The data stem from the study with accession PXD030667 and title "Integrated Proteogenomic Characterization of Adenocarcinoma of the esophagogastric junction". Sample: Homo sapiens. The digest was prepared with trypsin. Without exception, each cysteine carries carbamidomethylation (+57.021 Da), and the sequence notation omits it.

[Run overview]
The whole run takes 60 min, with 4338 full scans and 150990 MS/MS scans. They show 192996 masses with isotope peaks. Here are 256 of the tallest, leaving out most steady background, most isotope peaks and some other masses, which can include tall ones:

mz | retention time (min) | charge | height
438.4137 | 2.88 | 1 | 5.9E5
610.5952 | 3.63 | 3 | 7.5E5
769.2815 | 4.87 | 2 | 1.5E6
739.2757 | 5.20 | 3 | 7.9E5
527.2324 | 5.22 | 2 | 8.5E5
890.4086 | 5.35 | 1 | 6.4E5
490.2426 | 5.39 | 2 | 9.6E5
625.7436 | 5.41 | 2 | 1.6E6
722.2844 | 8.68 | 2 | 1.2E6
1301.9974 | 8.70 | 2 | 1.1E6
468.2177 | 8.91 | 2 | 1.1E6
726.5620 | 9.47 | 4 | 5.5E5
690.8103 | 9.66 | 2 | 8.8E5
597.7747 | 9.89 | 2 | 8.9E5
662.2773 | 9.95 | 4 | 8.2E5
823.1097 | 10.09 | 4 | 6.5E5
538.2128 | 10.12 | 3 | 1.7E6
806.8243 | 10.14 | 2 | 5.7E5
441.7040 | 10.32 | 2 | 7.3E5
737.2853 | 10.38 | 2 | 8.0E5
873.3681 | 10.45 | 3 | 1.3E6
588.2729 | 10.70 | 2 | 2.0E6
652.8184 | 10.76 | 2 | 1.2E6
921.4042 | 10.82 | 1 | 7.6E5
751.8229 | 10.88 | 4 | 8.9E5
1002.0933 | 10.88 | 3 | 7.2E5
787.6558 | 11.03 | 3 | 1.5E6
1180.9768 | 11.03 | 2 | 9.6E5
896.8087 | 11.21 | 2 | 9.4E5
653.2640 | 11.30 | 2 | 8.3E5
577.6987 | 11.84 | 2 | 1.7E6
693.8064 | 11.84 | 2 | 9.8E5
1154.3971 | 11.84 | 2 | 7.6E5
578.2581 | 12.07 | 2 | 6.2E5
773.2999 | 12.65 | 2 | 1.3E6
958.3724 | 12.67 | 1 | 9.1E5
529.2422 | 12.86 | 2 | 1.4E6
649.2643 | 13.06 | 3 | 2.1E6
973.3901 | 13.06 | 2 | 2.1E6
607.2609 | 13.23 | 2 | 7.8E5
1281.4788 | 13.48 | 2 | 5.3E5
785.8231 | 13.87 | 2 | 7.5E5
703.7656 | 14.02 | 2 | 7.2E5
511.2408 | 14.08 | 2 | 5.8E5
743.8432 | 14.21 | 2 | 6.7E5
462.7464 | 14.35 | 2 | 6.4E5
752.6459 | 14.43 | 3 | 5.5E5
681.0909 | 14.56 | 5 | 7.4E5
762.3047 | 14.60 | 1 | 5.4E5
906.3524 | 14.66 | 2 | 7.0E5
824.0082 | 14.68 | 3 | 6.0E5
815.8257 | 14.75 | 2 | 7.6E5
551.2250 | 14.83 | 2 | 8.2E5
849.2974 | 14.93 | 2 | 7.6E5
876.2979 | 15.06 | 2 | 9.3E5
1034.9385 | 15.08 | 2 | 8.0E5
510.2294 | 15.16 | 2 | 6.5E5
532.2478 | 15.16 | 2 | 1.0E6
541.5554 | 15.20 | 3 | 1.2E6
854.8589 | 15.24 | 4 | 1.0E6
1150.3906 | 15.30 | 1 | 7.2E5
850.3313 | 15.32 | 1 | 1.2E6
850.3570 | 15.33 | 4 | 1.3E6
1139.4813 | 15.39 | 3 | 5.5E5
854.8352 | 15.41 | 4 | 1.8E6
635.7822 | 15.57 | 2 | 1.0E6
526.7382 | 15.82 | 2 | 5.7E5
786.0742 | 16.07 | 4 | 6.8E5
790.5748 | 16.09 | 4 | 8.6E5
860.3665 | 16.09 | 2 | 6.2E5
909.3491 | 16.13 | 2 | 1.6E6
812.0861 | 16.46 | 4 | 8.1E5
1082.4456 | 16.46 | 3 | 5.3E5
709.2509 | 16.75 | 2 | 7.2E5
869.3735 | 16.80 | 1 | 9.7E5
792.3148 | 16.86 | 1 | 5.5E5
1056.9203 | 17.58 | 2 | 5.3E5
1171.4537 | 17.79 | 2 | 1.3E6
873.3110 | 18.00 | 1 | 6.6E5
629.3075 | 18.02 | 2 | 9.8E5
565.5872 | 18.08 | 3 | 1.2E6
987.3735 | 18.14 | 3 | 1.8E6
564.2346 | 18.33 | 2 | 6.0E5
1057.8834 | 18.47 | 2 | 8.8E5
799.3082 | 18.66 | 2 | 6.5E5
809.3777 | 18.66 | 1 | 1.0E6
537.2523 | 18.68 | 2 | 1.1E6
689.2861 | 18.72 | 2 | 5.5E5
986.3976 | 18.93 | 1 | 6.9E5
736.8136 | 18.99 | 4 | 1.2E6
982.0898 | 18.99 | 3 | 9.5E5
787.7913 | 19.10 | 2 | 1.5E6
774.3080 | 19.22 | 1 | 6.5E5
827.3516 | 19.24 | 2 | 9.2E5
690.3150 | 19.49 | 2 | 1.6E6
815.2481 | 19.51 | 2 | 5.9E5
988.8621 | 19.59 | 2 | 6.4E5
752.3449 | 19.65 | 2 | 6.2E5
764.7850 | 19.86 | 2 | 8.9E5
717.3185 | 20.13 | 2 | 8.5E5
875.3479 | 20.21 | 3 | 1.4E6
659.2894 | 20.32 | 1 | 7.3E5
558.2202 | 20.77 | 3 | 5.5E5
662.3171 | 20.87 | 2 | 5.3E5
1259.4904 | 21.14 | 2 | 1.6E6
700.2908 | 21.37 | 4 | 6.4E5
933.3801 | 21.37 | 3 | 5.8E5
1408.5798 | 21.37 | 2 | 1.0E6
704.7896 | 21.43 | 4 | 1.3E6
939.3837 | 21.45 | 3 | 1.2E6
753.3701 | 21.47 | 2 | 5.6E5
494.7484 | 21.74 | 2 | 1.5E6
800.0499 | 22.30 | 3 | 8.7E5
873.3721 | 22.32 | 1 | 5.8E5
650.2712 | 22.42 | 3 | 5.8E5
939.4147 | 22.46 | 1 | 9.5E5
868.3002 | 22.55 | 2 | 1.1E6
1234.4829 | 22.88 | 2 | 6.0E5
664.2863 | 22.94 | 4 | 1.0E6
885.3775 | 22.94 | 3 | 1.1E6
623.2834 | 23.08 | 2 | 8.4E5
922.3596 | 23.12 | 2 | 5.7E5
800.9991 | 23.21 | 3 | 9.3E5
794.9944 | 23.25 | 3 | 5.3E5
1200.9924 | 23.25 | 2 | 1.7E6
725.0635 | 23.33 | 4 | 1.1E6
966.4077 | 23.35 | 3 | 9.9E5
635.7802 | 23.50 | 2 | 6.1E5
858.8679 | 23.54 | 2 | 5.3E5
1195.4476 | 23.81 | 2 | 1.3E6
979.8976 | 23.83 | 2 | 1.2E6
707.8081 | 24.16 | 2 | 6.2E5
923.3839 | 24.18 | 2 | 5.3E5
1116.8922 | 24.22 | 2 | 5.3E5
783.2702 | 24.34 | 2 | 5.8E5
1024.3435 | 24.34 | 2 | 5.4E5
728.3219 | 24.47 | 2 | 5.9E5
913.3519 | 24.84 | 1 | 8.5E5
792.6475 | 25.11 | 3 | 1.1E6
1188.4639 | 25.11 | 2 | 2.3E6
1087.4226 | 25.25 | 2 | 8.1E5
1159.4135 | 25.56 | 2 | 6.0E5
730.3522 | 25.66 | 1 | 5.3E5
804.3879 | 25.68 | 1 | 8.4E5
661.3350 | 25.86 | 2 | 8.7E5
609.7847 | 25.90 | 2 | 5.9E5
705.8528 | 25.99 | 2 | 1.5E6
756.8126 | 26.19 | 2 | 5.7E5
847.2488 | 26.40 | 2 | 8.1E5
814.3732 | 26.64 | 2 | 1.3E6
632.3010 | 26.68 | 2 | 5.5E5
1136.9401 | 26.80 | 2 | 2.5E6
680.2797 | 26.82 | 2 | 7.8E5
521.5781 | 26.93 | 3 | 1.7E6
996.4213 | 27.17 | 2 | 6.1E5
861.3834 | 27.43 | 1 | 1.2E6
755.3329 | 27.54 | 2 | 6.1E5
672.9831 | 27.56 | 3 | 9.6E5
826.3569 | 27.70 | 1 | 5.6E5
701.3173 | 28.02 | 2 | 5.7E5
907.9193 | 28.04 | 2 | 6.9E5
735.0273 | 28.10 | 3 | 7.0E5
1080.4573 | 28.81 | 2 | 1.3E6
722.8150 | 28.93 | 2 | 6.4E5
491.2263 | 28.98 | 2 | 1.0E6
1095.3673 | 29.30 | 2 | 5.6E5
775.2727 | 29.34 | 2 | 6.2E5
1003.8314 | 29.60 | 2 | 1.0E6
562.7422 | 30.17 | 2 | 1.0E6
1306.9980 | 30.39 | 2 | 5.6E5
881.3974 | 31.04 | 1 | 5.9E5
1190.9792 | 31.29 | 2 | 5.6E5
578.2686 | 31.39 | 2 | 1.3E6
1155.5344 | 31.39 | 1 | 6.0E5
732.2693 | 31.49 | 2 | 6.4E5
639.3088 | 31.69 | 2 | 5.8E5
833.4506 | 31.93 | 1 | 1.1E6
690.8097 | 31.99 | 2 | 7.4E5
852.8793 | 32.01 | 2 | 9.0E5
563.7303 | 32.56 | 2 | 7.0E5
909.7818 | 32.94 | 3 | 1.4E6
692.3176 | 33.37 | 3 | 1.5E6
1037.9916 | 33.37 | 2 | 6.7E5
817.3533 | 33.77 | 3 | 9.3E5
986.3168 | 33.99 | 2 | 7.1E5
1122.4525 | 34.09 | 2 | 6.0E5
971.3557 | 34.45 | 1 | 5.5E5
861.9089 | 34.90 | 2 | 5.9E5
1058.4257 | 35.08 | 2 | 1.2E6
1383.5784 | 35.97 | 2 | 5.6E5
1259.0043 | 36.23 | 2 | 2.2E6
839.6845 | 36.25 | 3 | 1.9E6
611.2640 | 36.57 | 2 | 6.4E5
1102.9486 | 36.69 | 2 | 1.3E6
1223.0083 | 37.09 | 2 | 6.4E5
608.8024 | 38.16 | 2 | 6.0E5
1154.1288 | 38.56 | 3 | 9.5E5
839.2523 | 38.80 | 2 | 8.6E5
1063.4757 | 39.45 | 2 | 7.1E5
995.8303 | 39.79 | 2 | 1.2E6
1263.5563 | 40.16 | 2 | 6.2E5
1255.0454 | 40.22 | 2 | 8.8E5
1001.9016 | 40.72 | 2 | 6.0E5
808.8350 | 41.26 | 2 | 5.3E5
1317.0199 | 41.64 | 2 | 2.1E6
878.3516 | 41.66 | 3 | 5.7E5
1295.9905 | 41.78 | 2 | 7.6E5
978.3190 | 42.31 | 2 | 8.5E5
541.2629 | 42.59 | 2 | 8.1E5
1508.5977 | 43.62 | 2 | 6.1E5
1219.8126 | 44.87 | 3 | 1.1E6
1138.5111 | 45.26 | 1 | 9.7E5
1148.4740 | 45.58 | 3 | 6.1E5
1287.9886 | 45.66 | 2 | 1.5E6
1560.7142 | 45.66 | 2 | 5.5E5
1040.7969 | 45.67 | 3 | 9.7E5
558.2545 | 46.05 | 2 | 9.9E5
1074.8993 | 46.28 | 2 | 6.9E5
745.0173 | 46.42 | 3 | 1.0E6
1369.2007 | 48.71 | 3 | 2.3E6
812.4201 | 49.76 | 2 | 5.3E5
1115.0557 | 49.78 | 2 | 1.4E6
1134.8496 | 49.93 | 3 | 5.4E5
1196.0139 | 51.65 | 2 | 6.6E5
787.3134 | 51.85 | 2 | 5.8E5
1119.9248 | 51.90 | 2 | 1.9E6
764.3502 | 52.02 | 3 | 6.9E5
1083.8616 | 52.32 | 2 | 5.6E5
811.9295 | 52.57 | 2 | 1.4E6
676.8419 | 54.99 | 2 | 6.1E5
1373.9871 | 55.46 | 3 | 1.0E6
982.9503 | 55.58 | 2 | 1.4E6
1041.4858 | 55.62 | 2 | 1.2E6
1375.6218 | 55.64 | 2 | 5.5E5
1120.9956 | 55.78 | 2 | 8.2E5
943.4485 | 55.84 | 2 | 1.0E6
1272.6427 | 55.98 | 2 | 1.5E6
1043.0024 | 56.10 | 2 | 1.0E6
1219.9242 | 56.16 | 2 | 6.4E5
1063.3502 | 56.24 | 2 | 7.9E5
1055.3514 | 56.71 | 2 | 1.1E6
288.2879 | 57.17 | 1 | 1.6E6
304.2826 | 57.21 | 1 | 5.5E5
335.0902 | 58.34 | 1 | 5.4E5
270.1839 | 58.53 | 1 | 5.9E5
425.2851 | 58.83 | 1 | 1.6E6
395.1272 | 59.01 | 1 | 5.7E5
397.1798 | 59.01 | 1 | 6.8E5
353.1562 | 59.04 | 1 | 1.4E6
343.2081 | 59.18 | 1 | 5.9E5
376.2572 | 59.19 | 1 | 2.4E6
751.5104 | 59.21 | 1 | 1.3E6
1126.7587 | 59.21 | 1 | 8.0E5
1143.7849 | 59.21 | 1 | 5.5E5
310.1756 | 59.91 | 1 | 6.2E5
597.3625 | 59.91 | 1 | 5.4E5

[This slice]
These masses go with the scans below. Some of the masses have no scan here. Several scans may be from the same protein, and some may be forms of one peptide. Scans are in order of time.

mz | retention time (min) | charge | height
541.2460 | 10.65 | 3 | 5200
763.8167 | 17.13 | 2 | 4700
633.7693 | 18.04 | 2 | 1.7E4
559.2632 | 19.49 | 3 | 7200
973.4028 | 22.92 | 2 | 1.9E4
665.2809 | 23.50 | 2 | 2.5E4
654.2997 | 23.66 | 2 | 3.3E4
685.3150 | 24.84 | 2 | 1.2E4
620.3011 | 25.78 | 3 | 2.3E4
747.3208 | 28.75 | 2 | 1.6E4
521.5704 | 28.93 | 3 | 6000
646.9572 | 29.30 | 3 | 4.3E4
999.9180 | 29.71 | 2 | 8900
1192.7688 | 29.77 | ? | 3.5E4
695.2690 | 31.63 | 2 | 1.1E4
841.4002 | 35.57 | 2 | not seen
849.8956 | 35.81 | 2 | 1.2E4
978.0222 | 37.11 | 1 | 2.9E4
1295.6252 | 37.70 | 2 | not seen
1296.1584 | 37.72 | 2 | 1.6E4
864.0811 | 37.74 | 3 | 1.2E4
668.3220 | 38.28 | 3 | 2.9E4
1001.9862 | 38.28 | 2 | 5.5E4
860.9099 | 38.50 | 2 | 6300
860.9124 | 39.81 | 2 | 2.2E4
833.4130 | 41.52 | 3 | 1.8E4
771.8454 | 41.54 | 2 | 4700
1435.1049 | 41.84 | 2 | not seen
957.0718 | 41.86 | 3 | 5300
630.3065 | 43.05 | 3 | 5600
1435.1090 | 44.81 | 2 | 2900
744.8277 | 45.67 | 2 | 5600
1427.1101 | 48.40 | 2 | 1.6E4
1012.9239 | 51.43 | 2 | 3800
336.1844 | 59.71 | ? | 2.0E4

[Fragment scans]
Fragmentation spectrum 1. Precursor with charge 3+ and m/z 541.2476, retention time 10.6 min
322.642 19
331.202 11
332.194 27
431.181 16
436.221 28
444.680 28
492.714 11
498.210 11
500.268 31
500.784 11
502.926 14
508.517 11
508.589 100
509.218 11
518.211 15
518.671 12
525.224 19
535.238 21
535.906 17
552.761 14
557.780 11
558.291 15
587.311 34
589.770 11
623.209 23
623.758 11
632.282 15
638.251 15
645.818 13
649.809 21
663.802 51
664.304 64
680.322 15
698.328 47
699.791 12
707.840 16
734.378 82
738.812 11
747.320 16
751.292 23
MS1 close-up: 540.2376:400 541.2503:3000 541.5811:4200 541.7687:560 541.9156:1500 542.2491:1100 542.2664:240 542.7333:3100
Peak annotations: 436.221 is y8++; 444.680 is b7++; 500.268 is y9++; 508.589 is parent-H3PO4+++; 518.211 is b8++; 525.224 is b5-H3PO4; 535.238 is parent-H2O+++; 557.780 is y10++; 587.311 is y6; 623.209 is b5; 645.818 is b12-H3PO4++; 649.809 is y12-H3PO4++; 698.328 is y13-H3PO4++; 734.378 is y7; 738.812 is y13-NH3++; 747.320 is y13++; 751.292 is b6
Possible sequences:
  KPS(ph)DDKHFGQAPSK (prob. 0.99)
Source protein: Regulation of nuclear pre-mRNA domain-containing protein 2 (RPRD2, Q5VT52)

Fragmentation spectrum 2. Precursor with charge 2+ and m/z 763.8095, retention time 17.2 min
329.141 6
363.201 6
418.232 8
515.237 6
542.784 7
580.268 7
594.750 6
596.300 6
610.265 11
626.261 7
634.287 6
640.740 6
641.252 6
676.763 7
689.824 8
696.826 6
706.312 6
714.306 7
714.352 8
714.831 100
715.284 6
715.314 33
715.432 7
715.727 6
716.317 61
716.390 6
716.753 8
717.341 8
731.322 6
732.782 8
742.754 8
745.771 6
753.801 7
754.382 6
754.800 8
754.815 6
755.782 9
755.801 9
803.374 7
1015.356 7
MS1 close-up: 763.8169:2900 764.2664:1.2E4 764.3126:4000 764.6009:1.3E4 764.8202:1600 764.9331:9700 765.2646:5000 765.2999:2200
Peak annotations: 363.201 is y3; 626.261 is b5; 676.763 is b11++; 714.831 is parent-H3PO4++; 717.341 is y6-NH3; 754.800 is parent-H2O++; 803.374 is y7-H3PO4
Possible sequences:
  SSWHQS(ph)SFHSTR (prob. 0.50)
  SSWHQSS(ph)FHSTR (prob. 0.30)
  SSWHQSSFHS(ph)TR (prob. 0.05)
The fragments leave the site open.
Source protein: Plakophilin-2 (PKP2, Q99959)

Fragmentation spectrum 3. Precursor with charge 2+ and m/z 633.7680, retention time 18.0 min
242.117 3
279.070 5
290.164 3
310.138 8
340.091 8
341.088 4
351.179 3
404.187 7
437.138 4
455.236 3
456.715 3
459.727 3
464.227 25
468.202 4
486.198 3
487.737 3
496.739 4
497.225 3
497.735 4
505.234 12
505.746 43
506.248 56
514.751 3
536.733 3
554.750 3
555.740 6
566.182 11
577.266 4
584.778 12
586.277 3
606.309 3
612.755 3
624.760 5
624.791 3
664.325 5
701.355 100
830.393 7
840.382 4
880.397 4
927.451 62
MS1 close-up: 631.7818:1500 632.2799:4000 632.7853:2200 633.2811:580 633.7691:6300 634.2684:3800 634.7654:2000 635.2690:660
Peak annotations: 340.091 is b3; 351.179 is y6++; 404.187 is y3; 437.138 is b4; 464.227 is y8++; 468.202 is b5-H3PO4; 505.234 is y4; 505.746 is y9-H2O++; 514.751 is y9++; 566.182 is b5; 584.778 is parent-H3PO4++; 624.760 is parent-H2O++; 664.325 is b7-H3PO4; 701.355 is y6; 830.393 is y7; 880.397 is b9-H3PO4; 927.451 is y8
Possible sequences:
  S(ph)ATPEPVTDNR (prob. 0.55)
  SAT(ph)PEPVTDNR (prob. 0.45)
The fragments leave the site open.
Source protein: Regulation of nuclear pre-mRNA domain-containing protein 2 (RPRD2, Q5VT52)

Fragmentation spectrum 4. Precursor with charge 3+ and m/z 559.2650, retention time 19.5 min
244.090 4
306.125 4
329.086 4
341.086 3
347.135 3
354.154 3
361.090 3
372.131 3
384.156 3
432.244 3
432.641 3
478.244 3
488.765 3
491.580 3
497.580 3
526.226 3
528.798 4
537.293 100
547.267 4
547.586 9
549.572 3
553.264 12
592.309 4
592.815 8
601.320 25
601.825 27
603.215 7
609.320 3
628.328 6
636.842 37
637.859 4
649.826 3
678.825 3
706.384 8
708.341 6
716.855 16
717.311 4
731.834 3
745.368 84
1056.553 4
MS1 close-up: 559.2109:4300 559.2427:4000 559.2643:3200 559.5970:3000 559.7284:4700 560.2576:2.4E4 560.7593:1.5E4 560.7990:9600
Peak annotations: 244.090 is b3; 488.765 is y8++; 537.293 is y9++; 553.264 is parent-H2O+++; 592.309 is y5-NH3; 592.815 is y10-NH3++; 601.320 is y10++; 601.825 is y10++ iso1; 603.215 is b6; 609.320 is y5; 628.328 is y11-NH3++; 636.842 is y11++; 706.384 is y6; 708.341 is y12-NH3++; 716.855 is y12++; 745.368 is y13++; 1056.553 is y9-NH3
Possible sequences:
  GEGCAQPNRPGIYTR (prob. 0.99)
Source protein: Tryptase beta-2 (TPSB2, P20231) (or a close relative)

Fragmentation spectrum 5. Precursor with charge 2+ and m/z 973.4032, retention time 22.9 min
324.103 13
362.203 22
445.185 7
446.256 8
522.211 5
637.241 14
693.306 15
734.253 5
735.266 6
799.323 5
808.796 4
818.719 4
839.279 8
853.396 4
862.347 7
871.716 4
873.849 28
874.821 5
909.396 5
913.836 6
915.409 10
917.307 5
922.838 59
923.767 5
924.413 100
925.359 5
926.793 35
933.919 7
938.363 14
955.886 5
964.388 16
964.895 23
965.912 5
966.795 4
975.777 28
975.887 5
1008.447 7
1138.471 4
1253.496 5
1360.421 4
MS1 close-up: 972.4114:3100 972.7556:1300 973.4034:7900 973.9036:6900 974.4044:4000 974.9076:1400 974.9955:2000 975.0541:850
Peak annotations: 324.103 is b2; 362.203 is y4; 522.211 is b4; 637.241 is b5; 693.306 is y7; 839.279 is b7; 924.413 is parent-H3PO4++; 938.363 is b8; 964.388 is parent-H2O++; 964.895 is parent-NH3++; 1008.447 is y10; 1138.471 is b10; 1253.496 is b11
Possible sequences:
  RS(ph)PTDSDVSLDSEDSGAK (prob. 0.80)
  RSPT(ph)DSDVSLDSEDSGAK (prob. 0.05)
The fragments leave the site open.
Source protein: Isoform 2 of Synaptopodin (SYNPO, Q8N3V7-2)

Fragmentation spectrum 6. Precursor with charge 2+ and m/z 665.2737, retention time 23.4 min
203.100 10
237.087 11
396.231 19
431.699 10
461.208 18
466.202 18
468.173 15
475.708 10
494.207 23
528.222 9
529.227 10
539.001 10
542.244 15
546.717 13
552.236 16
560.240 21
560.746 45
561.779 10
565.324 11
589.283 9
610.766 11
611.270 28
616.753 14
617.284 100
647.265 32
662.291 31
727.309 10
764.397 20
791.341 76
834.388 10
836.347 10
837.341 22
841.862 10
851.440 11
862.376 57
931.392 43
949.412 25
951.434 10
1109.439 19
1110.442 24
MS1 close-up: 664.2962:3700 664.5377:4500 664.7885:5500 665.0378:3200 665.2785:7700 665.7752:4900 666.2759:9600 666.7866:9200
Peak annotations: 203.100 is y2-H2O; 396.231 is b4-H3PO4; 431.699 is b8++; 466.202 is b9-H2O++; 468.173 is y4; 494.207 is b4; 546.717 is b10-NH3++; 662.291 is b6; 764.397 is b8-H3PO4; 791.341 is b7; 834.388 is a8; 836.347 is y8; 851.440 is b9-H3PO4; 862.376 is b8; 931.392 is b9-H2O; 949.412 is b9; 1109.439 is b10; 1110.442 is b10 iso1
Possible sequences:
  RGS(ph)LPAEASCTT (prob. 0.98)
Source protein: Isoform 2 of Synaptopodin (SYNPO, Q8N3V7-2)

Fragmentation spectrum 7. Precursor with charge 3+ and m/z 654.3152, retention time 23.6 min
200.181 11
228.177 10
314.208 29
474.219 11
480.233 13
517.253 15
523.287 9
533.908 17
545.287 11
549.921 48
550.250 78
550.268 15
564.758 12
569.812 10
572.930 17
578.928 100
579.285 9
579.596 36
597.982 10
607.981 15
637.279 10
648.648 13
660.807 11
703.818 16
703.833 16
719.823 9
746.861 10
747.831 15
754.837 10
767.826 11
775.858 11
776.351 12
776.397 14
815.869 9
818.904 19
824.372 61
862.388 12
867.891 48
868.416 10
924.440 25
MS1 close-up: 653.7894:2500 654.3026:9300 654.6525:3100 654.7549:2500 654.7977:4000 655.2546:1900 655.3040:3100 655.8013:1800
Peak annotations: 314.208 is b3; 474.219 is y8++; 523.287 is y5; 549.921 is y16+++; 578.928 is y17+++; 648.648 is parent-NH3+++; 703.818 is y13++; 719.823 is b14++; 775.858 is y15++; 815.869 is y16-NH3++; 818.904 is y17-H3PO4++; 824.372 is y16++; 867.891 is y17++; 924.440 is y18++
Possible sequences:
  IISPGSSTPSSTRS(ph)PPPGR (prob. 0.40)
  IISPGSST(ph)PSSTRSPPPGR (prob. 0.10)
  IISPGSSTPS(ph)STRSPPPGR (prob. 0.10)
  IISPGSS(ph)TPSSTRSPPPGR (prob. 0.10)
The fragments leave the site open.
Source protein: Regulation of nuclear pre-mRNA domain-containing protein 2 (RPRD2, Q5VT52), if the peptide is right

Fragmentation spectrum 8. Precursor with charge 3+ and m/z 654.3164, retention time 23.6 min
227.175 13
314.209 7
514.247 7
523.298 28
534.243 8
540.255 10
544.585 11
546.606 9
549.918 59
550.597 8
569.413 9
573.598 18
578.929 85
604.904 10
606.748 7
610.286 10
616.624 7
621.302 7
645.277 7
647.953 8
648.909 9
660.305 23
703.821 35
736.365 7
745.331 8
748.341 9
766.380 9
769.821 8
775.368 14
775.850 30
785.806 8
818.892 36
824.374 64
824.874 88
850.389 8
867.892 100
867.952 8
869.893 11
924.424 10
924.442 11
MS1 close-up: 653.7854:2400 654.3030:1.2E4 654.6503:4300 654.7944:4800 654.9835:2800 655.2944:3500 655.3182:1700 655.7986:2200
Peak annotations: 227.175 is b2; 314.209 is b3; 523.298 is y5; 549.918 is y16+++; 578.929 is y17+++; 616.624 is y18+++; 660.305 is y12++; 703.821 is y13++; 775.850 is y15++; 824.374 is y16++; 824.874 is y16++ iso1; 867.892 is y17++; 924.442 is y18++
Possible sequences:
  IISPGSSTPSSTRS(ph)PPPGR (prob. 0.45)
  IISPGSST(ph)PSSTRSPPPGR (prob. 0.20)
  IISPGSSTPS(ph)STRSPPPGR (prob. 0.15)
  IISPGSSTPSS(ph)TRSPPPGR (prob. 0.10)
The fragments leave the site open.
Source protein: Regulation of nuclear pre-mRNA domain-containing protein 2 (RPRD2, Q5VT52)

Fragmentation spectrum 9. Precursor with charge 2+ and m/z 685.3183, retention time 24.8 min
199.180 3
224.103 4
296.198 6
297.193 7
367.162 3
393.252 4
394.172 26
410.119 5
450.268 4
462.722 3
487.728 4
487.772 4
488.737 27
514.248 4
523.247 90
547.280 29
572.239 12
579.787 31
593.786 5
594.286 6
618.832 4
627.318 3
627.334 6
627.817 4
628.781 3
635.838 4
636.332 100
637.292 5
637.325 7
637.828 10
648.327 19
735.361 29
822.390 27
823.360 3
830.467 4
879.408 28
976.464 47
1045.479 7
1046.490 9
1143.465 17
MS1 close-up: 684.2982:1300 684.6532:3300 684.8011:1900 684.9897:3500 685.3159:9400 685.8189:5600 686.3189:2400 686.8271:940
Peak annotations: 199.180 is a2; 296.198 is b3-H3PO4; 393.252 is b4-H3PO4; 394.172 is b3; 450.268 is b5-H3PO4; 488.737 is y10++; 523.247 is y11-H3PO4++; 547.280 is y5; 572.239 is y11++; 579.787 is y12-H3PO4++; 628.781 is y12++; 636.332 is parent-H3PO4++; 648.327 is y6; 735.361 is y7; 822.390 is y8; 823.360 is b8; 879.408 is y9; 976.464 is y10; 1045.479 is y11-H3PO4; 1046.490 is y11-H3PO4 iso1; 1143.465 is y11
Possible sequences:
  IIS(ph)PGSSTPSSTR (prob. 0.99)
Source protein: Regulation of nuclear pre-mRNA domain-containing protein 2 (RPRD2, Q5VT52)

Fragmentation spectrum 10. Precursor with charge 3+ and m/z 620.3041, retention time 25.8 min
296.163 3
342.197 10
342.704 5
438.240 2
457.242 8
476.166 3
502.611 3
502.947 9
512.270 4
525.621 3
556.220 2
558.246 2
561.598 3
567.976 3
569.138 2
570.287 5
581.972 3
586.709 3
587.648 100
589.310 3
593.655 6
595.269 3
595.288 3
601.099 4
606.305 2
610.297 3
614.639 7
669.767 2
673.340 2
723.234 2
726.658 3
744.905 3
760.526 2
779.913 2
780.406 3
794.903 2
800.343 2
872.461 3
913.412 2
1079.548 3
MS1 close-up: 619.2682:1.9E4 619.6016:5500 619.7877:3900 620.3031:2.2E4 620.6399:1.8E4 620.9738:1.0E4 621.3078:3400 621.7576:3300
Peak annotations: 342.197 is y6++; 438.240 is y4-H2O; 457.242 is y8++; 502.611 is y13+++; 570.287 is y10++; 587.648 is parent-H3PO4+++; 614.639 is parent-NH3+++; 744.905 is y13-NH3++
Possible sequences:
  SVS(ph)PLRPETEARPPSR (prob. 0.40)
  S(ph)VSPLRPETEARPPSR (prob. 0.20)
The fragments leave the site open.
Source protein: Isoform 2 of Synaptopodin (SYNPO, Q8N3V7-2), if the peptide is right

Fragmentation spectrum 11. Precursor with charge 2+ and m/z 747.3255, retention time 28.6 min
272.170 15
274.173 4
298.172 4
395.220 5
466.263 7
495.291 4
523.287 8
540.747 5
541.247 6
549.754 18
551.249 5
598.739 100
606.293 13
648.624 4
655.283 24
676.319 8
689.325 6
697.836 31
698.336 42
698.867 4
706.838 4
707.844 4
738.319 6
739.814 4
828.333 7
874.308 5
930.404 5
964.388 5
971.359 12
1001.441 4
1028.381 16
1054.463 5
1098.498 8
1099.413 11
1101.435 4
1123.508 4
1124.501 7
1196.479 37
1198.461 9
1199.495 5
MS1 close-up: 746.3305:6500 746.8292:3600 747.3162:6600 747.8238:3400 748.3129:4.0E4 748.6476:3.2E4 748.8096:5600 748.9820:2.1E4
Peak annotations: 272.170 is y2; 298.172 is b3; 466.263 is b5; 495.291 is a6; 523.287 is b6; 549.754 is y11-H3PO4++; 598.739 is y11++; 606.293 is y12-H3PO4++; 655.283 is y12++; 698.336 is parent-H3PO4++; 738.319 is parent-H2O++; 874.308 is y7; 930.404 is y9-H3PO4; 971.359 is y8; 1001.441 is y10-H3PO4; 1028.381 is y9; 1098.498 is y11-H3PO4; 1099.413 is y10; 1124.501 is b12-H3PO4; 1196.479 is y11
Possible sequences:
  SPLPAGPSSCTS(ph)PR (prob. 0.85)
  SPLPAGPSS(ph)CTSPR (prob. 0.05)
The fragments leave the site open.
Source protein: Isoform 2 of Synaptopodin (SYNPO, Q8N3V7-2)

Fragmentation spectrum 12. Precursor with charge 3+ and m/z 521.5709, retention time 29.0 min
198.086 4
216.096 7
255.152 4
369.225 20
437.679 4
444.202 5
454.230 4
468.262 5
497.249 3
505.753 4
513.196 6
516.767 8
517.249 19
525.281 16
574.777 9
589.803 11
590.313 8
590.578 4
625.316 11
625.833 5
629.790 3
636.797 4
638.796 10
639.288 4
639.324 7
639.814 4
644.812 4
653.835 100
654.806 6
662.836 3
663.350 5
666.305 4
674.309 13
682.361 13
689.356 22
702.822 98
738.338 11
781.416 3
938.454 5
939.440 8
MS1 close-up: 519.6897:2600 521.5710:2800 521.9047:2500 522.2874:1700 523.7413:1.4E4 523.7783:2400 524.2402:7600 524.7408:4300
Peak annotations: 198.086 is b3-H2O; 216.096 is b3; 369.225 is y3; 468.262 is y8-H3PO4++; 513.196 is b6-NH3; 517.249 is y8++; 525.281 is y9-H3PO4++; 589.803 is y10-H3PO4++; 625.316 is y11-H3PO4++; 629.790 is y10-H2O++; 638.796 is y10++; 653.835 is y12-H3PO4++; 674.309 is y11++; 682.361 is y6-H3PO4; 689.356 is y13-H3PO4++; 702.822 is y12++; 738.338 is y13++
Possible sequences:
  SAGAENPRPFS(ph)PPR (prob. 0.99)
Source protein: Isoform 2 of Synaptopodin (SYNPO, Q8N3V7-2)

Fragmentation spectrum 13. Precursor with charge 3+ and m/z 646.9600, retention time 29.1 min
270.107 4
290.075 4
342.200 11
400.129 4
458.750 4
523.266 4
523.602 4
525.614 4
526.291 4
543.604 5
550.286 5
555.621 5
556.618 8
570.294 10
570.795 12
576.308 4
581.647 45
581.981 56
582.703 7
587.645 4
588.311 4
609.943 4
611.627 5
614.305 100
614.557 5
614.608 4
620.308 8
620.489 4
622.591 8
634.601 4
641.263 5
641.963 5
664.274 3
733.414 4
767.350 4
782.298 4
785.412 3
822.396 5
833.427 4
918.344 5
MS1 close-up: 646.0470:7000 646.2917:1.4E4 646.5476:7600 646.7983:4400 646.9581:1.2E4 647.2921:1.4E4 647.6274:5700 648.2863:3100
Peak annotations: 342.200 is y6++; 570.294 is y10++; 570.795 is y10++ iso1; 614.305 is parent-H3PO4+++; 664.274 is b11++; 782.298 is b6-H2O
Possible sequences:
  S(ph)VS(ph)PLRPETEARPPSR (prob. 0.55)
Source protein: Isoform 2 of Synaptopodin (SYNPO, Q8N3V7-2), if the peptide is right

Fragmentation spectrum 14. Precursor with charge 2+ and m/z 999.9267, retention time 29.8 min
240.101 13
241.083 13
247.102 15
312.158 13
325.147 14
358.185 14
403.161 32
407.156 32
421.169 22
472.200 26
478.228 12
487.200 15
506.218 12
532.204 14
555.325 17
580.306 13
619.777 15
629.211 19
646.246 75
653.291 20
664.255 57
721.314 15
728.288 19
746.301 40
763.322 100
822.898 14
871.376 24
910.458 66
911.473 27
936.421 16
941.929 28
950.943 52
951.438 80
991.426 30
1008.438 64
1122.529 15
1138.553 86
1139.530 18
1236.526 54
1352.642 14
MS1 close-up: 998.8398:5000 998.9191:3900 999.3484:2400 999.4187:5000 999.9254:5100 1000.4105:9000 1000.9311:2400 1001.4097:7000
Peak annotations: 241.083 is b2-NH3; 403.161 is b3-H2O; 407.156 is int(YQD); 421.169 is b3; 532.204 is b4-NH3; 555.325 is y5-H3PO4; 646.246 is b5-H2O; 653.291 is y5; 664.255 is b5; 746.301 is b6-NH3; 763.322 is b6; 871.376 is y14++; 910.458 is y8-H3PO4; 950.943 is parent-H3PO4++; 951.438 is parent-H3PO4++ iso1; 991.426 is b8; 1008.438 is y8; 1138.553 is y10-H3PO4; 1236.526 is y10; 1352.642 is y12-H3PO4
Possible sequences:
  EQYQDVPMPEEKS(ph)NPK (prob. 0.90)
Source protein: Plakophilin-2 (PKP2, Q99959)

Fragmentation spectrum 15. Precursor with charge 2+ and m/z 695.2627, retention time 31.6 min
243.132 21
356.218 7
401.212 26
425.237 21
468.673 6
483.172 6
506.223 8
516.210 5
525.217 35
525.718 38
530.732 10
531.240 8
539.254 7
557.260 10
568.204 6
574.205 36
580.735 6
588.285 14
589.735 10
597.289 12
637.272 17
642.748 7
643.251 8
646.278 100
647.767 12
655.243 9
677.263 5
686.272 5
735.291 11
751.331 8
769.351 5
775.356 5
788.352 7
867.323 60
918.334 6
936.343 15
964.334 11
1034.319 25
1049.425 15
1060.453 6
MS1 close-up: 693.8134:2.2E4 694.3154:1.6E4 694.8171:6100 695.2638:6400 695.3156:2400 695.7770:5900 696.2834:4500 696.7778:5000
Peak annotations: 243.132 is b2; 356.218 is b3; 401.212 is y3; 425.237 is b4-H3PO4; 468.673 is y8-H3PO4++; 525.217 is y9-H3PO4++; 525.718 is y9-H3PO4++ iso1; 557.260 is y5-H3PO4; 568.204 is y4; 574.205 is y9++; 589.735 is y10-H3PO4++; 646.278 is parent-H3PO4++; 655.243 is y5; 686.272 is parent-H2O++; 735.291 is b6; 769.351 is y7-H3PO4; 867.323 is y7; 936.343 is y8-H3PO4; 1034.319 is y8; 1049.425 is y9-H3PO4
Possible sequences:
  LEIS(ph)PDSS(ph)PER (prob. 0.90)
  LEIS(ph)PDS(ph)SPER (prob. 0.05)
The fragments leave the site open.
Source protein: Plakophilin-2 (PKP2, Q99959)

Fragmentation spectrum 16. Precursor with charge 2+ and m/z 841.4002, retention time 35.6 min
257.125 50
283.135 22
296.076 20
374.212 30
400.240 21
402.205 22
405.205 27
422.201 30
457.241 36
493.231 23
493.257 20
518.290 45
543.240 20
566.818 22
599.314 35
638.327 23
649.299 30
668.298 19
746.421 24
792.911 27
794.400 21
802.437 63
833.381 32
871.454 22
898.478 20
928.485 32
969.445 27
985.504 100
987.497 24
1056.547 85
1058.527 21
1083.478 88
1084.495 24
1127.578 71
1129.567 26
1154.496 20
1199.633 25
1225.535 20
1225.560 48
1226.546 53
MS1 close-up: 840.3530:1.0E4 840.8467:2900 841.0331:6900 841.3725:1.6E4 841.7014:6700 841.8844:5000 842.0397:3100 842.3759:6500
Peak annotations: 257.125 is int(GQA); 405.205 is y3; 457.241 is b5; 493.257 is y10-H3PO4++; 518.290 is y4; 599.314 is b7; 638.327 is b8-H2O; 802.437 is y7; 871.454 is y8-H3PO4; 928.485 is y9-H3PO4; 969.445 is y8; 985.504 is y10-H3PO4; 1056.547 is y11-H3PO4; 1083.478 is y10; 1127.578 is y12-H3PO4; 1225.560 is y12
Possible sequences:
  TVGQAAAGGS(ph)GNLLTER (prob. 0.99)
Source protein: Plakophilin-2 (PKP2, Q99959)

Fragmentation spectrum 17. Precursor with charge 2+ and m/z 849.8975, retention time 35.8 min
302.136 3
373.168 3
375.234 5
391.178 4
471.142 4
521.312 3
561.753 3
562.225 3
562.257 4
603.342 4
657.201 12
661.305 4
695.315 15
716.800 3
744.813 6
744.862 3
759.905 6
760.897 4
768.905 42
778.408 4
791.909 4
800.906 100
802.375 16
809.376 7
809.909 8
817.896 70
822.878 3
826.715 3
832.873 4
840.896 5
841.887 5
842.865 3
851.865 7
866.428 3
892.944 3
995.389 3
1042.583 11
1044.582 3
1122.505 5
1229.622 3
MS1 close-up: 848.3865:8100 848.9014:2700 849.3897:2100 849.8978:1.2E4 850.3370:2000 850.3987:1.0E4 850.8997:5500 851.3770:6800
Peak annotations: 373.168 is b3-H3PO4; 375.234 is y3; 471.142 is b3; 603.342 is y5; 657.201 is b5; 800.906 is parent-H3PO4++; 817.896 is parent-CH4SO++; 840.896 is parent-H2O++; 995.389 is b8; 1042.583 is y9
Possible sequences:
  RM(ox)S(ph)GEPIQTVESIR (prob. 0.90)
Source protein: Regulation of nuclear pre-mRNA domain-containing protein 2 (RPRD2, Q5VT52)

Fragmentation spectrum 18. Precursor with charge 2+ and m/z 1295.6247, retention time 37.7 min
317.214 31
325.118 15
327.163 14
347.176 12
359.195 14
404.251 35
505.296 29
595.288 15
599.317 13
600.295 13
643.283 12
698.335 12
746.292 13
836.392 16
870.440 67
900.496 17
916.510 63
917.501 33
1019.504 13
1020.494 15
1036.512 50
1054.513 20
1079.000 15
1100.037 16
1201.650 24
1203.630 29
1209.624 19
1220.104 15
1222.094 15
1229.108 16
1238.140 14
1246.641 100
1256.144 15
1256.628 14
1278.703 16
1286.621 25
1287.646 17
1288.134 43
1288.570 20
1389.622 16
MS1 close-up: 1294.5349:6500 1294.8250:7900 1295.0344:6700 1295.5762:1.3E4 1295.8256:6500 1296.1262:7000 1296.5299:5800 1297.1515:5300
Peak annotations: 317.214 is y3; 359.195 is int(LTSG); 404.251 is y4; 505.296 is y5; 600.295 is int(PSNLTS); 870.440 is b9; 916.510 is y9; 1036.512 is b11-H3PO4; 1201.650 is y12; 1246.641 is parent-H3PO4++; 1286.621 is parent-H2O++; 1288.570 is b13; 1389.622 is b14
Possible sequences:
  NTGVSPASRPS(ph)PGTPTSPSNLTSGLK (prob. 0.65)
  NTGVSPASRPSPGT(ph)PTSPSNLTSGLK (prob. 0.20)
The fragments leave the site open.
Source protein: Regulation of nuclear pre-mRNA domain-containing protein 2 (RPRD2, Q5VT52)

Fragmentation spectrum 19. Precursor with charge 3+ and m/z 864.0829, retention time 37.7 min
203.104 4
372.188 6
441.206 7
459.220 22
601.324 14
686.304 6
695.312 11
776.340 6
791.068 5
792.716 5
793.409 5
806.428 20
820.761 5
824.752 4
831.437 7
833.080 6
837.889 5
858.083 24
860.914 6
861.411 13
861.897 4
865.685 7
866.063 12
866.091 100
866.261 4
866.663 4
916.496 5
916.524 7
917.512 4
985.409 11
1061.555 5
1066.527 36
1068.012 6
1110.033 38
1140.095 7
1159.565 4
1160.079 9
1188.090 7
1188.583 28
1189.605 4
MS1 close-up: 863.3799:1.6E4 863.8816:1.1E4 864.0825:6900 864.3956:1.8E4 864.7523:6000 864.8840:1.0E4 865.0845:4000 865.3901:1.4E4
Peak annotations: 372.188 is b4; 441.206 is b5-H2O; 459.220 is b5; 601.324 is y12++; 686.304 is b14-H2O++; 695.312 is b14++; 831.437 is parent-H3PO4+++; 837.889 is b17++; 858.083 is parent-H2O+++; 860.914 is y17++; 861.411 is y17++ iso1; 916.496 is y9; 1066.527 is y21++; 1110.033 is y22++; 1159.565 is y23++; 1188.090 is y24++; 1189.605 is y25-H3PO4++
Possible sequences:
  NTGVSPASRPS(ph)PGTPTSPSNLTSGLK (prob. 0.65)
  NTGVSPASRPSPGT(ph)PTSPSNLTSGLK (prob. 0.20)
The fragments leave the site open.
Source protein: Regulation of nuclear pre-mRNA domain-containing protein 2 (RPRD2, Q5VT52)

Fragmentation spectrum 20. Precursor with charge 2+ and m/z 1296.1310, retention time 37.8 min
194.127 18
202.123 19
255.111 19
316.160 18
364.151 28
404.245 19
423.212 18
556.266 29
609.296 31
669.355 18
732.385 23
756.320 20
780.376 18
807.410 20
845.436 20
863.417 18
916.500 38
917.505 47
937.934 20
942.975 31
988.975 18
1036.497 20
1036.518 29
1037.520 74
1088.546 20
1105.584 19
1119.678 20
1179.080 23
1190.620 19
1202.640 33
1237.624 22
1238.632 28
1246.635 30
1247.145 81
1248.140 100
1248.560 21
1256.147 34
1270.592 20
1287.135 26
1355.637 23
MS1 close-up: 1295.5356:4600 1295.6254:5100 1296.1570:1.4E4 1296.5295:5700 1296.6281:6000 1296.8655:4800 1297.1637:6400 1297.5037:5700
Peak annotations: 255.111 is b3-H2O; 404.245 is y4; 556.266 is b6; 609.296 is b7-H2O; 916.500 is y9; 917.505 is y9 iso1; 1036.518 is b11-H2O; 1037.520 is b11-NH3; 1088.546 is b23-H3PO4++; 1179.080 is y24-H2O++; 1238.632 is y25++; 1246.635 is parent-H3PO4++; 1247.145 is parent-H3PO4++ iso1; 1287.135 is parent-NH3++
Possible sequences:
  NTGVSPASRPSPGTPTS(ph)PSNLTSGLK at M+1 (prob. 0.15)
  NTGVSPASRPS(ph)PGTPTSPSNLTSGLK at M+1 (prob. 0.15)
  NTGVS(ph)PASRPSPGTPTSPSNLTSGLK at M+1 (prob. 0.10)
  NTGVSPASRPSPGT(ph)PTSPSNLTSGLK at M+1 (prob. 0.10)
The fragments leave the site open.
Source protein: Regulation of nuclear pre-mRNA domain-containing protein 2 (RPRD2, Q5VT52), if the peptide is right

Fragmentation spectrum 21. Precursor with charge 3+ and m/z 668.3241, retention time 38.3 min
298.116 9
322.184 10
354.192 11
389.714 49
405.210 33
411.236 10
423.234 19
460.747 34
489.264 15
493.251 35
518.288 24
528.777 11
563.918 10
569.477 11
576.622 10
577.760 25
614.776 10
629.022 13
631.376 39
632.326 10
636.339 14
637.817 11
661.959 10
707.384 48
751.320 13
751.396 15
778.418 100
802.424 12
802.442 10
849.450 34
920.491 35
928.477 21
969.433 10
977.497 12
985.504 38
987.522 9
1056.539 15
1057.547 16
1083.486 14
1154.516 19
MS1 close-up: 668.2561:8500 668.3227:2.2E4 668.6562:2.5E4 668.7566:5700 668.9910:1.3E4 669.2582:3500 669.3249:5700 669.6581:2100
Relative to scan 16, this peptide measures about 321.16 Da heavier. The peaks in common include scan 16's y3, y4, y7, y8 and y10. Moved by the same mass: that scan's b5 to 778.418 (b8 here), b7 to 920.491 (b10 here).
Peak annotations: 322.184 is b3; 354.192 is b7++; 389.714 is b8++; 405.210 is y3; 423.234 is b4; 460.747 is b10++; 489.264 is b11++; 493.251 is y10-H3PO4++; 518.288 is y4; 528.777 is y11-H3PO4++; 577.760 is y11++; 631.376 is y5; 637.817 is b15-H3PO4++; 707.384 is b7; 778.418 is b8; 802.442 is y7; 849.450 is b9; 920.491 is b10; 928.477 is y9-H3PO4; 969.433 is y8; 977.497 is b11; 985.504 is y10-H3PO4; 1056.539 is y11-H3PO4; 1057.547 is y11-H3PO4 iso1; 1083.486 is y10; 1154.516 is y11
Possible sequences:
  AHLTVGQAAAGGS(ph)GNLLTER (prob. 0.99)
Source protein: Plakophilin-2 (PKP2, Q99959)

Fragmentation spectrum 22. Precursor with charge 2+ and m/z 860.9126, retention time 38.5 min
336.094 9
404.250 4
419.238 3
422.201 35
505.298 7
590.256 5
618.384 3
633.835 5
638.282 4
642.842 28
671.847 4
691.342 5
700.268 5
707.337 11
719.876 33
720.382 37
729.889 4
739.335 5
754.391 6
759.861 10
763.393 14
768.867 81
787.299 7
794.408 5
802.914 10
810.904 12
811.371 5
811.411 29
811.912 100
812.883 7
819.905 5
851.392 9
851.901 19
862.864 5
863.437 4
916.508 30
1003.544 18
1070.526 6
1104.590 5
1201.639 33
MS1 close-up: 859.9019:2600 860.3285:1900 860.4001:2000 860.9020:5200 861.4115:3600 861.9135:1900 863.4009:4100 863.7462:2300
Peak annotations: 336.094 is int(PGT(ph)); 404.250 is y4; 422.201 is b5-H3PO4; 505.298 is y5; 618.384 is y6; 642.842 is y13-H3PO4++; 700.268 is b7-H2O; 707.337 is b8-H3PO4; 719.876 is y15-H3PO4++; 720.382 is y15-H3PO4++ iso1; 759.861 is y15-H2O++; 763.393 is y16-H3PO4++; 768.867 is y15++; 787.299 is b8-H2O; 851.901 is parent-H2O++; 916.508 is y9; 1003.544 is y10; 1104.590 is y11; 1201.639 is y12
Possible sequences:
  PSPGT(ph)PTSPSNLTSGLK (prob. 0.99)
Source protein: Regulation of nuclear pre-mRNA domain-containing protein 2 (RPRD2, Q5VT52)

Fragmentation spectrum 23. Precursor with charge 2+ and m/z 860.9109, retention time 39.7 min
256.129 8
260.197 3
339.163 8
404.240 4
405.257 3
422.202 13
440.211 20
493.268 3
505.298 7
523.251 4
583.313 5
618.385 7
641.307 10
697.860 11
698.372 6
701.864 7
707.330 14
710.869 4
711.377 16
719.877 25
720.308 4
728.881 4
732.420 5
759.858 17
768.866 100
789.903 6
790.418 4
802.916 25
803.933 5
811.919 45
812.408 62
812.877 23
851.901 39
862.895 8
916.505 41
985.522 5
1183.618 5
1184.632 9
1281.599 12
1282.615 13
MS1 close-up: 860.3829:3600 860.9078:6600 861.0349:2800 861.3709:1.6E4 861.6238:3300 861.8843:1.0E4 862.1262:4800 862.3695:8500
Same precursor as scan 22. A modification may sit on another residue here, which would move the fragments between the two sites. Shared peaks include that scan's y5, y6, y9 and y15++.
Peak annotations: 256.129 is int(PGT); 260.197 is y2; 339.163 is b4; 422.202 is b5-H2O; 440.211 is b5; 493.268 is y10-H3PO4++; 505.298 is y5; 618.385 is y6; 641.307 is y12++; 707.330 is b8-H3PO4; 719.877 is y15-H3PO4++; 732.420 is y7; 759.858 is y15-H2O++; 768.866 is y15++; 811.919 is parent-H3PO4++; 851.901 is parent-H2O++; 916.505 is y9; 985.522 is y10-H3PO4; 1183.618 is y12-H3PO4; 1281.599 is y12
Possible sequences:
  PSPGTPTS(ph)PSNLTSGLK (prob. 0.98)
Source protein: Regulation of nuclear pre-mRNA domain-containing protein 2 (RPRD2, Q5VT52)

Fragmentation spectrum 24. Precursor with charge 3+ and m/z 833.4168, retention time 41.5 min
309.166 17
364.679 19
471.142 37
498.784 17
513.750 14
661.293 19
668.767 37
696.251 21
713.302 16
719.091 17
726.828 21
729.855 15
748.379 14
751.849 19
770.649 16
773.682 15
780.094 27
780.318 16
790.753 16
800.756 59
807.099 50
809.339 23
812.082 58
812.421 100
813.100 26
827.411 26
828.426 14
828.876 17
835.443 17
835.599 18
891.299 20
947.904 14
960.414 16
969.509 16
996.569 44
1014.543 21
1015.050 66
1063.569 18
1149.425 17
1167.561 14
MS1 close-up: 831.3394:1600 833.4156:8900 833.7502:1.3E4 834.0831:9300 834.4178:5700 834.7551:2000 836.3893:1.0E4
Peak annotations: 471.142 is b3; 498.784 is y10++; 696.251 is b5; 751.849 is b14++; 800.756 is parent-H3PO4+++; 812.082 is parent-CH4SO+++; 812.421 is parent-CH4SO+++ iso1; 827.411 is parent-H2O+++; 828.876 is b16++; 996.569 is y10
Possible sequences:
  M(ox)RS(ph)PQPARPGSAAVPGAAFAPIPR (prob. 0.60)
Source protein: Isoform 2 of Synaptopodin (SYNPO, Q8N3V7-2), if the peptide is right

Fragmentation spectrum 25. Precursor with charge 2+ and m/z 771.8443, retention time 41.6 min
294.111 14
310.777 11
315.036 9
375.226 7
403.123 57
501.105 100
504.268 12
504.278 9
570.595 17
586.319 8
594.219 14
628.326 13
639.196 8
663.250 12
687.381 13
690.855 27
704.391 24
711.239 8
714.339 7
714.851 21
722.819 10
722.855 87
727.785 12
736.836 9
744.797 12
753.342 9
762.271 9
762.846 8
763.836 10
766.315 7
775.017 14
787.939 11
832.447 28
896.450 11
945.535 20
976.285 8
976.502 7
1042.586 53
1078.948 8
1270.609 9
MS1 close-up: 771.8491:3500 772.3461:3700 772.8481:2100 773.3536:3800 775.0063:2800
Compared with scan 17, the neutral mass is about 156.11 Da lighter. Recurring here: that scan's y9. Shifted by that mass: that scan's b3 to 315.036 (b2 here), b5 to 501.105 (b4 here).
Peak annotations: 315.036 is b2; 403.123 is b4-H3PO4; 501.105 is b4; 504.278 is y4; 586.319 is y10++; 704.391 is y6; 711.239 is b6; 722.855 is parent-H3PO4++; 762.846 is parent-H2O++; 832.447 is y7; 945.535 is y8; 1042.586 is y9; 1270.609 is b12-H3PO4
Possible sequences:
  M(ox)S(ph)GEPIQTVESIR (prob. 0.99)
Source protein: Regulation of nuclear pre-mRNA domain-containing protein 2 (RPRD2, Q5VT52)

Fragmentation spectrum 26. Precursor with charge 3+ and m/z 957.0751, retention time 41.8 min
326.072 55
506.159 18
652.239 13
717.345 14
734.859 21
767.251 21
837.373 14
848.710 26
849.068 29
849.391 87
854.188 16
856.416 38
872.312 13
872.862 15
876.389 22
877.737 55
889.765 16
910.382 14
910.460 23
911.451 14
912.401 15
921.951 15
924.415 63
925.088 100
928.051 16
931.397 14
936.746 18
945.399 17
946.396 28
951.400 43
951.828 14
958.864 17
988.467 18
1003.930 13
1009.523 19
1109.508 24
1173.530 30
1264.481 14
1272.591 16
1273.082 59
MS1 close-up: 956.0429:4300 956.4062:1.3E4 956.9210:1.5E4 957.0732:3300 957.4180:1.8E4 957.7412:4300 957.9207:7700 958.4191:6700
Peak annotations: 326.072 is b3; 506.159 is b5-H2O; 652.239 is b6; 734.859 is y14++; 767.251 is b7; 856.416 is y16++; 910.460 is y8; 921.951 is y17++; 924.415 is parent-H3PO4+++; 931.397 is b18-H3PO4++; 951.400 is parent-NH3+++; 1009.523 is y9; 1109.508 is y20++; 1173.530 is y21++; 1272.591 is y23++
Possible sequences:
  SGT(ph)PTQDEMMDKPTSSSVDTM(ox)SLLSK (prob. 0.45)
  S(ph)GTPTQDEMMDKPTSSSVDTM(ox)SLLSK (prob. 0.45)
The fragments leave the site open.
Source protein: Regulation of nuclear pre-mRNA domain-containing protein 2 (RPRD2, Q5VT52)

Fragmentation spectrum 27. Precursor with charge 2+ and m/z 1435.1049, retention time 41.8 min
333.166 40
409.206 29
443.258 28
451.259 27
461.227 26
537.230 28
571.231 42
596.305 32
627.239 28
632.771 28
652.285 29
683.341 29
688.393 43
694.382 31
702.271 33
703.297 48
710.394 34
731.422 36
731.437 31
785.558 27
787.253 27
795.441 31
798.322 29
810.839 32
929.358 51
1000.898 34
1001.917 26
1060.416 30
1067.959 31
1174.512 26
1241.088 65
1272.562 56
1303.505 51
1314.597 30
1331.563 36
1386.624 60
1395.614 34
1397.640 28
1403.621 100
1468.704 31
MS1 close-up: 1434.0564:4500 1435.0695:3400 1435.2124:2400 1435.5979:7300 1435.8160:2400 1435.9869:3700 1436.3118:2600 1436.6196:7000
Peak annotations: 694.382 is y6; 795.441 is y7; 798.322 is b8-H3PO4; 929.358 is b9-H3PO4; 1060.416 is b10-H3PO4; 1272.562 is y23++; 1303.505 is b12-H3PO4; 1314.597 is y24-NH3++; 1468.704 is y14
Possible sequences:
  S(ph)GTPTQDEMMDKPTSSSVDTM(ox)SLLSK (prob. 0.85)
  SGT(ph)PTQDEMMDKPTSSSVDTM(ox)SLLSK (prob. 0.05)
The fragments leave the site open.
Source protein: Regulation of nuclear pre-mRNA domain-containing protein 2 (RPRD2, Q5VT52)

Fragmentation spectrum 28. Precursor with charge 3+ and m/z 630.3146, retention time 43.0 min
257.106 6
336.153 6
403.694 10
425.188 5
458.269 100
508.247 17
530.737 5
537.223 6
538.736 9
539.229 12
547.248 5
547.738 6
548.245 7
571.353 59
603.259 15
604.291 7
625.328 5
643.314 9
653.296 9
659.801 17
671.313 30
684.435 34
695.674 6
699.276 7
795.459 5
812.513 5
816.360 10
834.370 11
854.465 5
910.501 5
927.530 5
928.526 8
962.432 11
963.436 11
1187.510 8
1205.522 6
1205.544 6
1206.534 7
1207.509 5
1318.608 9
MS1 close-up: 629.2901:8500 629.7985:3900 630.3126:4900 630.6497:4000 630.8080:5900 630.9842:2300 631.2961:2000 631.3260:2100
Peak annotations: 336.153 is b5++; 458.269 is y4; 508.247 is b4; 539.229 is b8++; 571.353 is y5; 603.259 is b9++; 643.314 is a5; 653.296 is b5-H2O; 659.801 is b10++; 671.313 is b5; 684.435 is y6; 795.459 is y7-NH3; 816.360 is b6-H2O; 834.370 is b6; 910.501 is y8-NH3; 927.530 is y8; 962.432 is b7; 963.436 is b7 iso1; 1187.510 is b9-H2O; 1205.522 is b9; 1206.534 is b9 iso1; 1318.608 is b10
Possible sequences:
  EQHLYYQDQLLPVSR (prob. 0.99)
Source protein: Tryptase beta-2 (TPSB2, P20231) (or a close relative)

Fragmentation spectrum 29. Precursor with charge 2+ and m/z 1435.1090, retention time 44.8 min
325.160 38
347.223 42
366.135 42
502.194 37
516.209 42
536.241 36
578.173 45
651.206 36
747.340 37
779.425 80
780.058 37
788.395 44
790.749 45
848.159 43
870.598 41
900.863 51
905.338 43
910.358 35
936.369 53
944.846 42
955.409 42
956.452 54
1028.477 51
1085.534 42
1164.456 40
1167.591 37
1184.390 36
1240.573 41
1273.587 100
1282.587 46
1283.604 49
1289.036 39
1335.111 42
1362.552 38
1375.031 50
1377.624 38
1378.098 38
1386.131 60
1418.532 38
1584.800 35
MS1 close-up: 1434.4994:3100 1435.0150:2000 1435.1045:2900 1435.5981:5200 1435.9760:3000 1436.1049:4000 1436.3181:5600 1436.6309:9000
Peak annotations: 347.223 is y3; 779.425 is y7; 1167.591 is y11; 1386.131 is parent-H3PO4++
Possible sequences:
  S(ph)GTPTQDEM(ox)MDKPTSSSVDTMSLLSK (prob. 0.45)
  SGT(ph)PTQDEM(ox)MDKPTSSSVDTMSLLSK (prob. 0.05)
The fragments leave the site open.
Source protein: Regulation of nuclear pre-mRNA domain-containing protein 2 (RPRD2, Q5VT52), if the peptide is right

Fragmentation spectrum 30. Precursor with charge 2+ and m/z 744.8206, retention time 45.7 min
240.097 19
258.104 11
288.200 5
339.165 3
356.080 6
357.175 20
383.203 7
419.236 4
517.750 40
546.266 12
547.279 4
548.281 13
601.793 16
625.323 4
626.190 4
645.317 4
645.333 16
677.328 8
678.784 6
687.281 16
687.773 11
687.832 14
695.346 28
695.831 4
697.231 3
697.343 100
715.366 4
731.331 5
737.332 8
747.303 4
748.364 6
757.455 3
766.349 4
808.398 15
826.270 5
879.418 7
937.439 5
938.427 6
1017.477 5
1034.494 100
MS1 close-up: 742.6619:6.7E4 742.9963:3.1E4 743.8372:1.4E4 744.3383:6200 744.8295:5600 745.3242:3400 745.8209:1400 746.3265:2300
Peak annotations: 258.104 is b3-H3PO4; 357.175 is b4-H3PO4; 383.203 is y3; 517.750 is y8++; 546.266 is y4; 601.793 is y10-H3PO4++; 645.333 is y5; 695.831 is parent-H3PO4++; 808.398 is y6; 937.439 is y7; 1034.494 is y8
Possible sequences:
  TSS(ph)VPEYVYNLH (prob. 0.80)
  TS(ph)SVPEYVYNLH (prob. 0.15)
The fragments leave the site open.
Source protein: Plakophilin-2 (PKP2, Q99959)

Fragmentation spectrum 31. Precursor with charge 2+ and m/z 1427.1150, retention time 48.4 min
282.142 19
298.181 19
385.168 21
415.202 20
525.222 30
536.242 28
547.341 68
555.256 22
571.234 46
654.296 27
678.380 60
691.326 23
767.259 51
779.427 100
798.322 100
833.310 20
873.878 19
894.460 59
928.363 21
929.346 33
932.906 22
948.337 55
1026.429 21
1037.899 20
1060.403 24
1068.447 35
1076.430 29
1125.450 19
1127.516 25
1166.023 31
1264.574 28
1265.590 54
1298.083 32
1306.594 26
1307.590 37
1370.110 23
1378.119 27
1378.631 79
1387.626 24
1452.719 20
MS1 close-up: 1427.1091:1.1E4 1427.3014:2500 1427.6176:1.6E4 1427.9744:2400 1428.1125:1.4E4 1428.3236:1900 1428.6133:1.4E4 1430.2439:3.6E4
Peak annotations: 547.341 is y5; 571.234 is int(PTQDE); 678.380 is y6; 767.259 is b7; 779.427 is y7; 798.322 is b8-H3PO4; 894.460 is y8; 929.346 is b9-H3PO4; 1037.899 is b19++; 1060.403 is b10-H3PO4; 1264.574 is y23++; 1306.594 is y24-NH3++; 1378.119 is parent-H3PO4++; 1378.631 is parent-H3PO4++ iso1; 1452.719 is y14
Possible sequences:
  S(ph)GTPTQDEMMDKPTSSSVDTMSLLSK (prob. 0.65)
  SGT(ph)PTQDEMMDKPTSSSVDTMSLLSK (prob. 0.25)
The fragments leave the site open.
Source protein: Regulation of nuclear pre-mRNA domain-containing protein 2 (RPRD2, Q5VT52)

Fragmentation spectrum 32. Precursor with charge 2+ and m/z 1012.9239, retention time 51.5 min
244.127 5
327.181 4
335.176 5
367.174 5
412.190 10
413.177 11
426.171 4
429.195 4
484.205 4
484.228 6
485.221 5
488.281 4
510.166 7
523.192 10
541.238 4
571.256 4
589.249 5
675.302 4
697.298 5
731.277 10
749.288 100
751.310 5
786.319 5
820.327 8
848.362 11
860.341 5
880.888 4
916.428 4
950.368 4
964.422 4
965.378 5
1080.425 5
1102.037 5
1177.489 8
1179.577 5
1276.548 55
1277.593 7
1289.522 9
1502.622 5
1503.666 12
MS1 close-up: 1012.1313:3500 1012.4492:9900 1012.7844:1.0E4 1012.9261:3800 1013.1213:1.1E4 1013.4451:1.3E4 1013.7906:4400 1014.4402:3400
Peak annotations: 412.190 is b4-H3PO4; 413.177 is int(PEW); 429.195 is int(AEEV); 510.166 is b4; 523.192 is y4; 589.249 is b11++; 731.277 is b7-H2O; 749.288 is b7; 820.327 is b8; 848.362 is y7; 1177.489 is b11; 1276.548 is b12; 1502.622 is b14
Possible sequences:
  DRAS(ph)PAAAEEVVPEWASC (prob. 0.55)
Source protein: Isoform 2 of Synaptopodin (SYNPO, Q8N3V7-2) (or a close relative), if the peptide is right

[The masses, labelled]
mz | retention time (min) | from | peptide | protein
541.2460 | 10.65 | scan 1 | KPS(ph)DDKHFGQAPSK | RPRD2
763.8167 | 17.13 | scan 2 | SSWHQS(ph)SFHSTR (site uncertain) | PKP2
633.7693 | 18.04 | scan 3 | S(ph)ATPEPVTDNR (site uncertain) | RPRD2
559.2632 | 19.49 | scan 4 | GEGCAQPNRPGIYTR | TPSB2 (or a close relative)
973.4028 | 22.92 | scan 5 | RS(ph)PTDSDVSLDSEDSGAK (site uncertain) | SYNPO
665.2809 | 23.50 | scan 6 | RGS(ph)LPAEASCTT | SYNPO
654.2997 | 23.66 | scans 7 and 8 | IISPGSSTPSSTRS(ph)PPPGR (site uncertain) | RPRD2
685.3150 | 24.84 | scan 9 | IIS(ph)PGSSTPSSTR | RPRD2
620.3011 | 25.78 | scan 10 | SVS(ph)PLRPETEARPPSR (only a guess) | SYNPO, if the peptide is right
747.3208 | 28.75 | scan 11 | SPLPAGPSSCTS(ph)PR (site uncertain) | SYNPO
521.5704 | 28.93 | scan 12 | SAGAENPRPFS(ph)PPR | SYNPO
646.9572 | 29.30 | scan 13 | S(ph)VS(ph)PLRPETEARPPSR (uncertain) | SYNPO, if the peptide is right
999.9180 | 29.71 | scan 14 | EQYQDVPMPEEKS(ph)NPK | PKP2
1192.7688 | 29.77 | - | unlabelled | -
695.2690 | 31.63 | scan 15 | LEIS(ph)PDSS(ph)PER (site uncertain) | PKP2
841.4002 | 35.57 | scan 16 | TVGQAAAGGS(ph)GNLLTER | PKP2
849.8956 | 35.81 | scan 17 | RM(ox)S(ph)GEPIQTVESIR | RPRD2
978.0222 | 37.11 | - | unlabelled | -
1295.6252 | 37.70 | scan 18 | NTGVSPASRPS(ph)PGTPTSPSNLTSGLK (site uncertain) | RPRD2
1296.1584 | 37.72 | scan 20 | NTGVSPASRPSPGTPTS(ph)PSNLTSGLK at M+1 (only a guess) | RPRD2, if the peptide is right
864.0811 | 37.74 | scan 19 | NTGVSPASRPS(ph)PGTPTSPSNLTSGLK (site uncertain) | RPRD2
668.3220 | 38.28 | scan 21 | AHLTVGQAAAGGS(ph)GNLLTER | PKP2
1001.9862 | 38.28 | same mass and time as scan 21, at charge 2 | AHLTVGQAAAGGS(ph)GNLLTER | PKP2
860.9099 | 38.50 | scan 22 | PSPGT(ph)PTSPSNLTSGLK | RPRD2
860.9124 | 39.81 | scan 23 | PSPGTPTS(ph)PSNLTSGLK | RPRD2
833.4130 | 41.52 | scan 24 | M(ox)RS(ph)PQPARPGSAAVPGAAFAPIPR (uncertain) | SYNPO, if the peptide is right
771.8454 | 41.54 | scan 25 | M(ox)S(ph)GEPIQTVESIR | RPRD2
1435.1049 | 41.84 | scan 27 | S(ph)GTPTQDEMMDKPTSSSVDTM(ox)SLLSK (site uncertain) | RPRD2
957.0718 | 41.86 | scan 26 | SGT(ph)PTQDEMMDKPTSSSVDTM(ox)SLLSK (site uncertain) | RPRD2
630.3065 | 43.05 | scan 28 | EQHLYYQDQLLPVSR | TPSB2 (or a close relative)
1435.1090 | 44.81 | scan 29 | S(ph)GTPTQDEM(ox)MDKPTSSSVDTMSLLSK (only a guess) | RPRD2, if the peptide is right
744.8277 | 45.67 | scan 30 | TSS(ph)VPEYVYNLH (site uncertain) | PKP2
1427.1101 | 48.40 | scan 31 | S(ph)GTPTQDEMMDKPTSSSVDTMSLLSK (site uncertain) | RPRD2
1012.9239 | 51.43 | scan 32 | DRAS(ph)PAAAEEVVPEWASC (uncertain) | SYNPO (or a close relative), if the peptide is right
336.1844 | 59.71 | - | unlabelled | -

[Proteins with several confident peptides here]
- Scans 1, 3, 8, 9, 17, 18, 19, 22, 23, 25, 26, 27 and 31: 9 peptides of Regulation of nuclear pre-mRNA domain-containing protein 2 (RPRD2, Q5VT52). These scans cover residues 356-366, 469-494, 730-774, 1019-1032 and 1097-1110 of its 1461 residues. Scans 7, 20 and 29 may belong here too.
- Scans 2, 14, 15, 16, 21 and 30: 6 peptides of Plakophilin-2 (PKP2, Q99959). These scans cover residues 80-91, 148-158, 288-299, 317-336 and 657-672 of its 881 residues.
- Scans 4 and 28: 2 peptides of Tryptase beta-2 (TPSB2, P20231). These scans cover residues 92-106 and 245-259 of its 275 residues. Each could also come from a close relative.
- Scans 5, 6, 11 and 12: 4 peptides of Isoform 2 of Synaptopodin (SYNPO, Q8N3V7-2). These scans cover residues 774-787, 826-839, 853-870 and 892-903 of its 903 residues. Scans 10, 13, 24 and 32 may belong here too.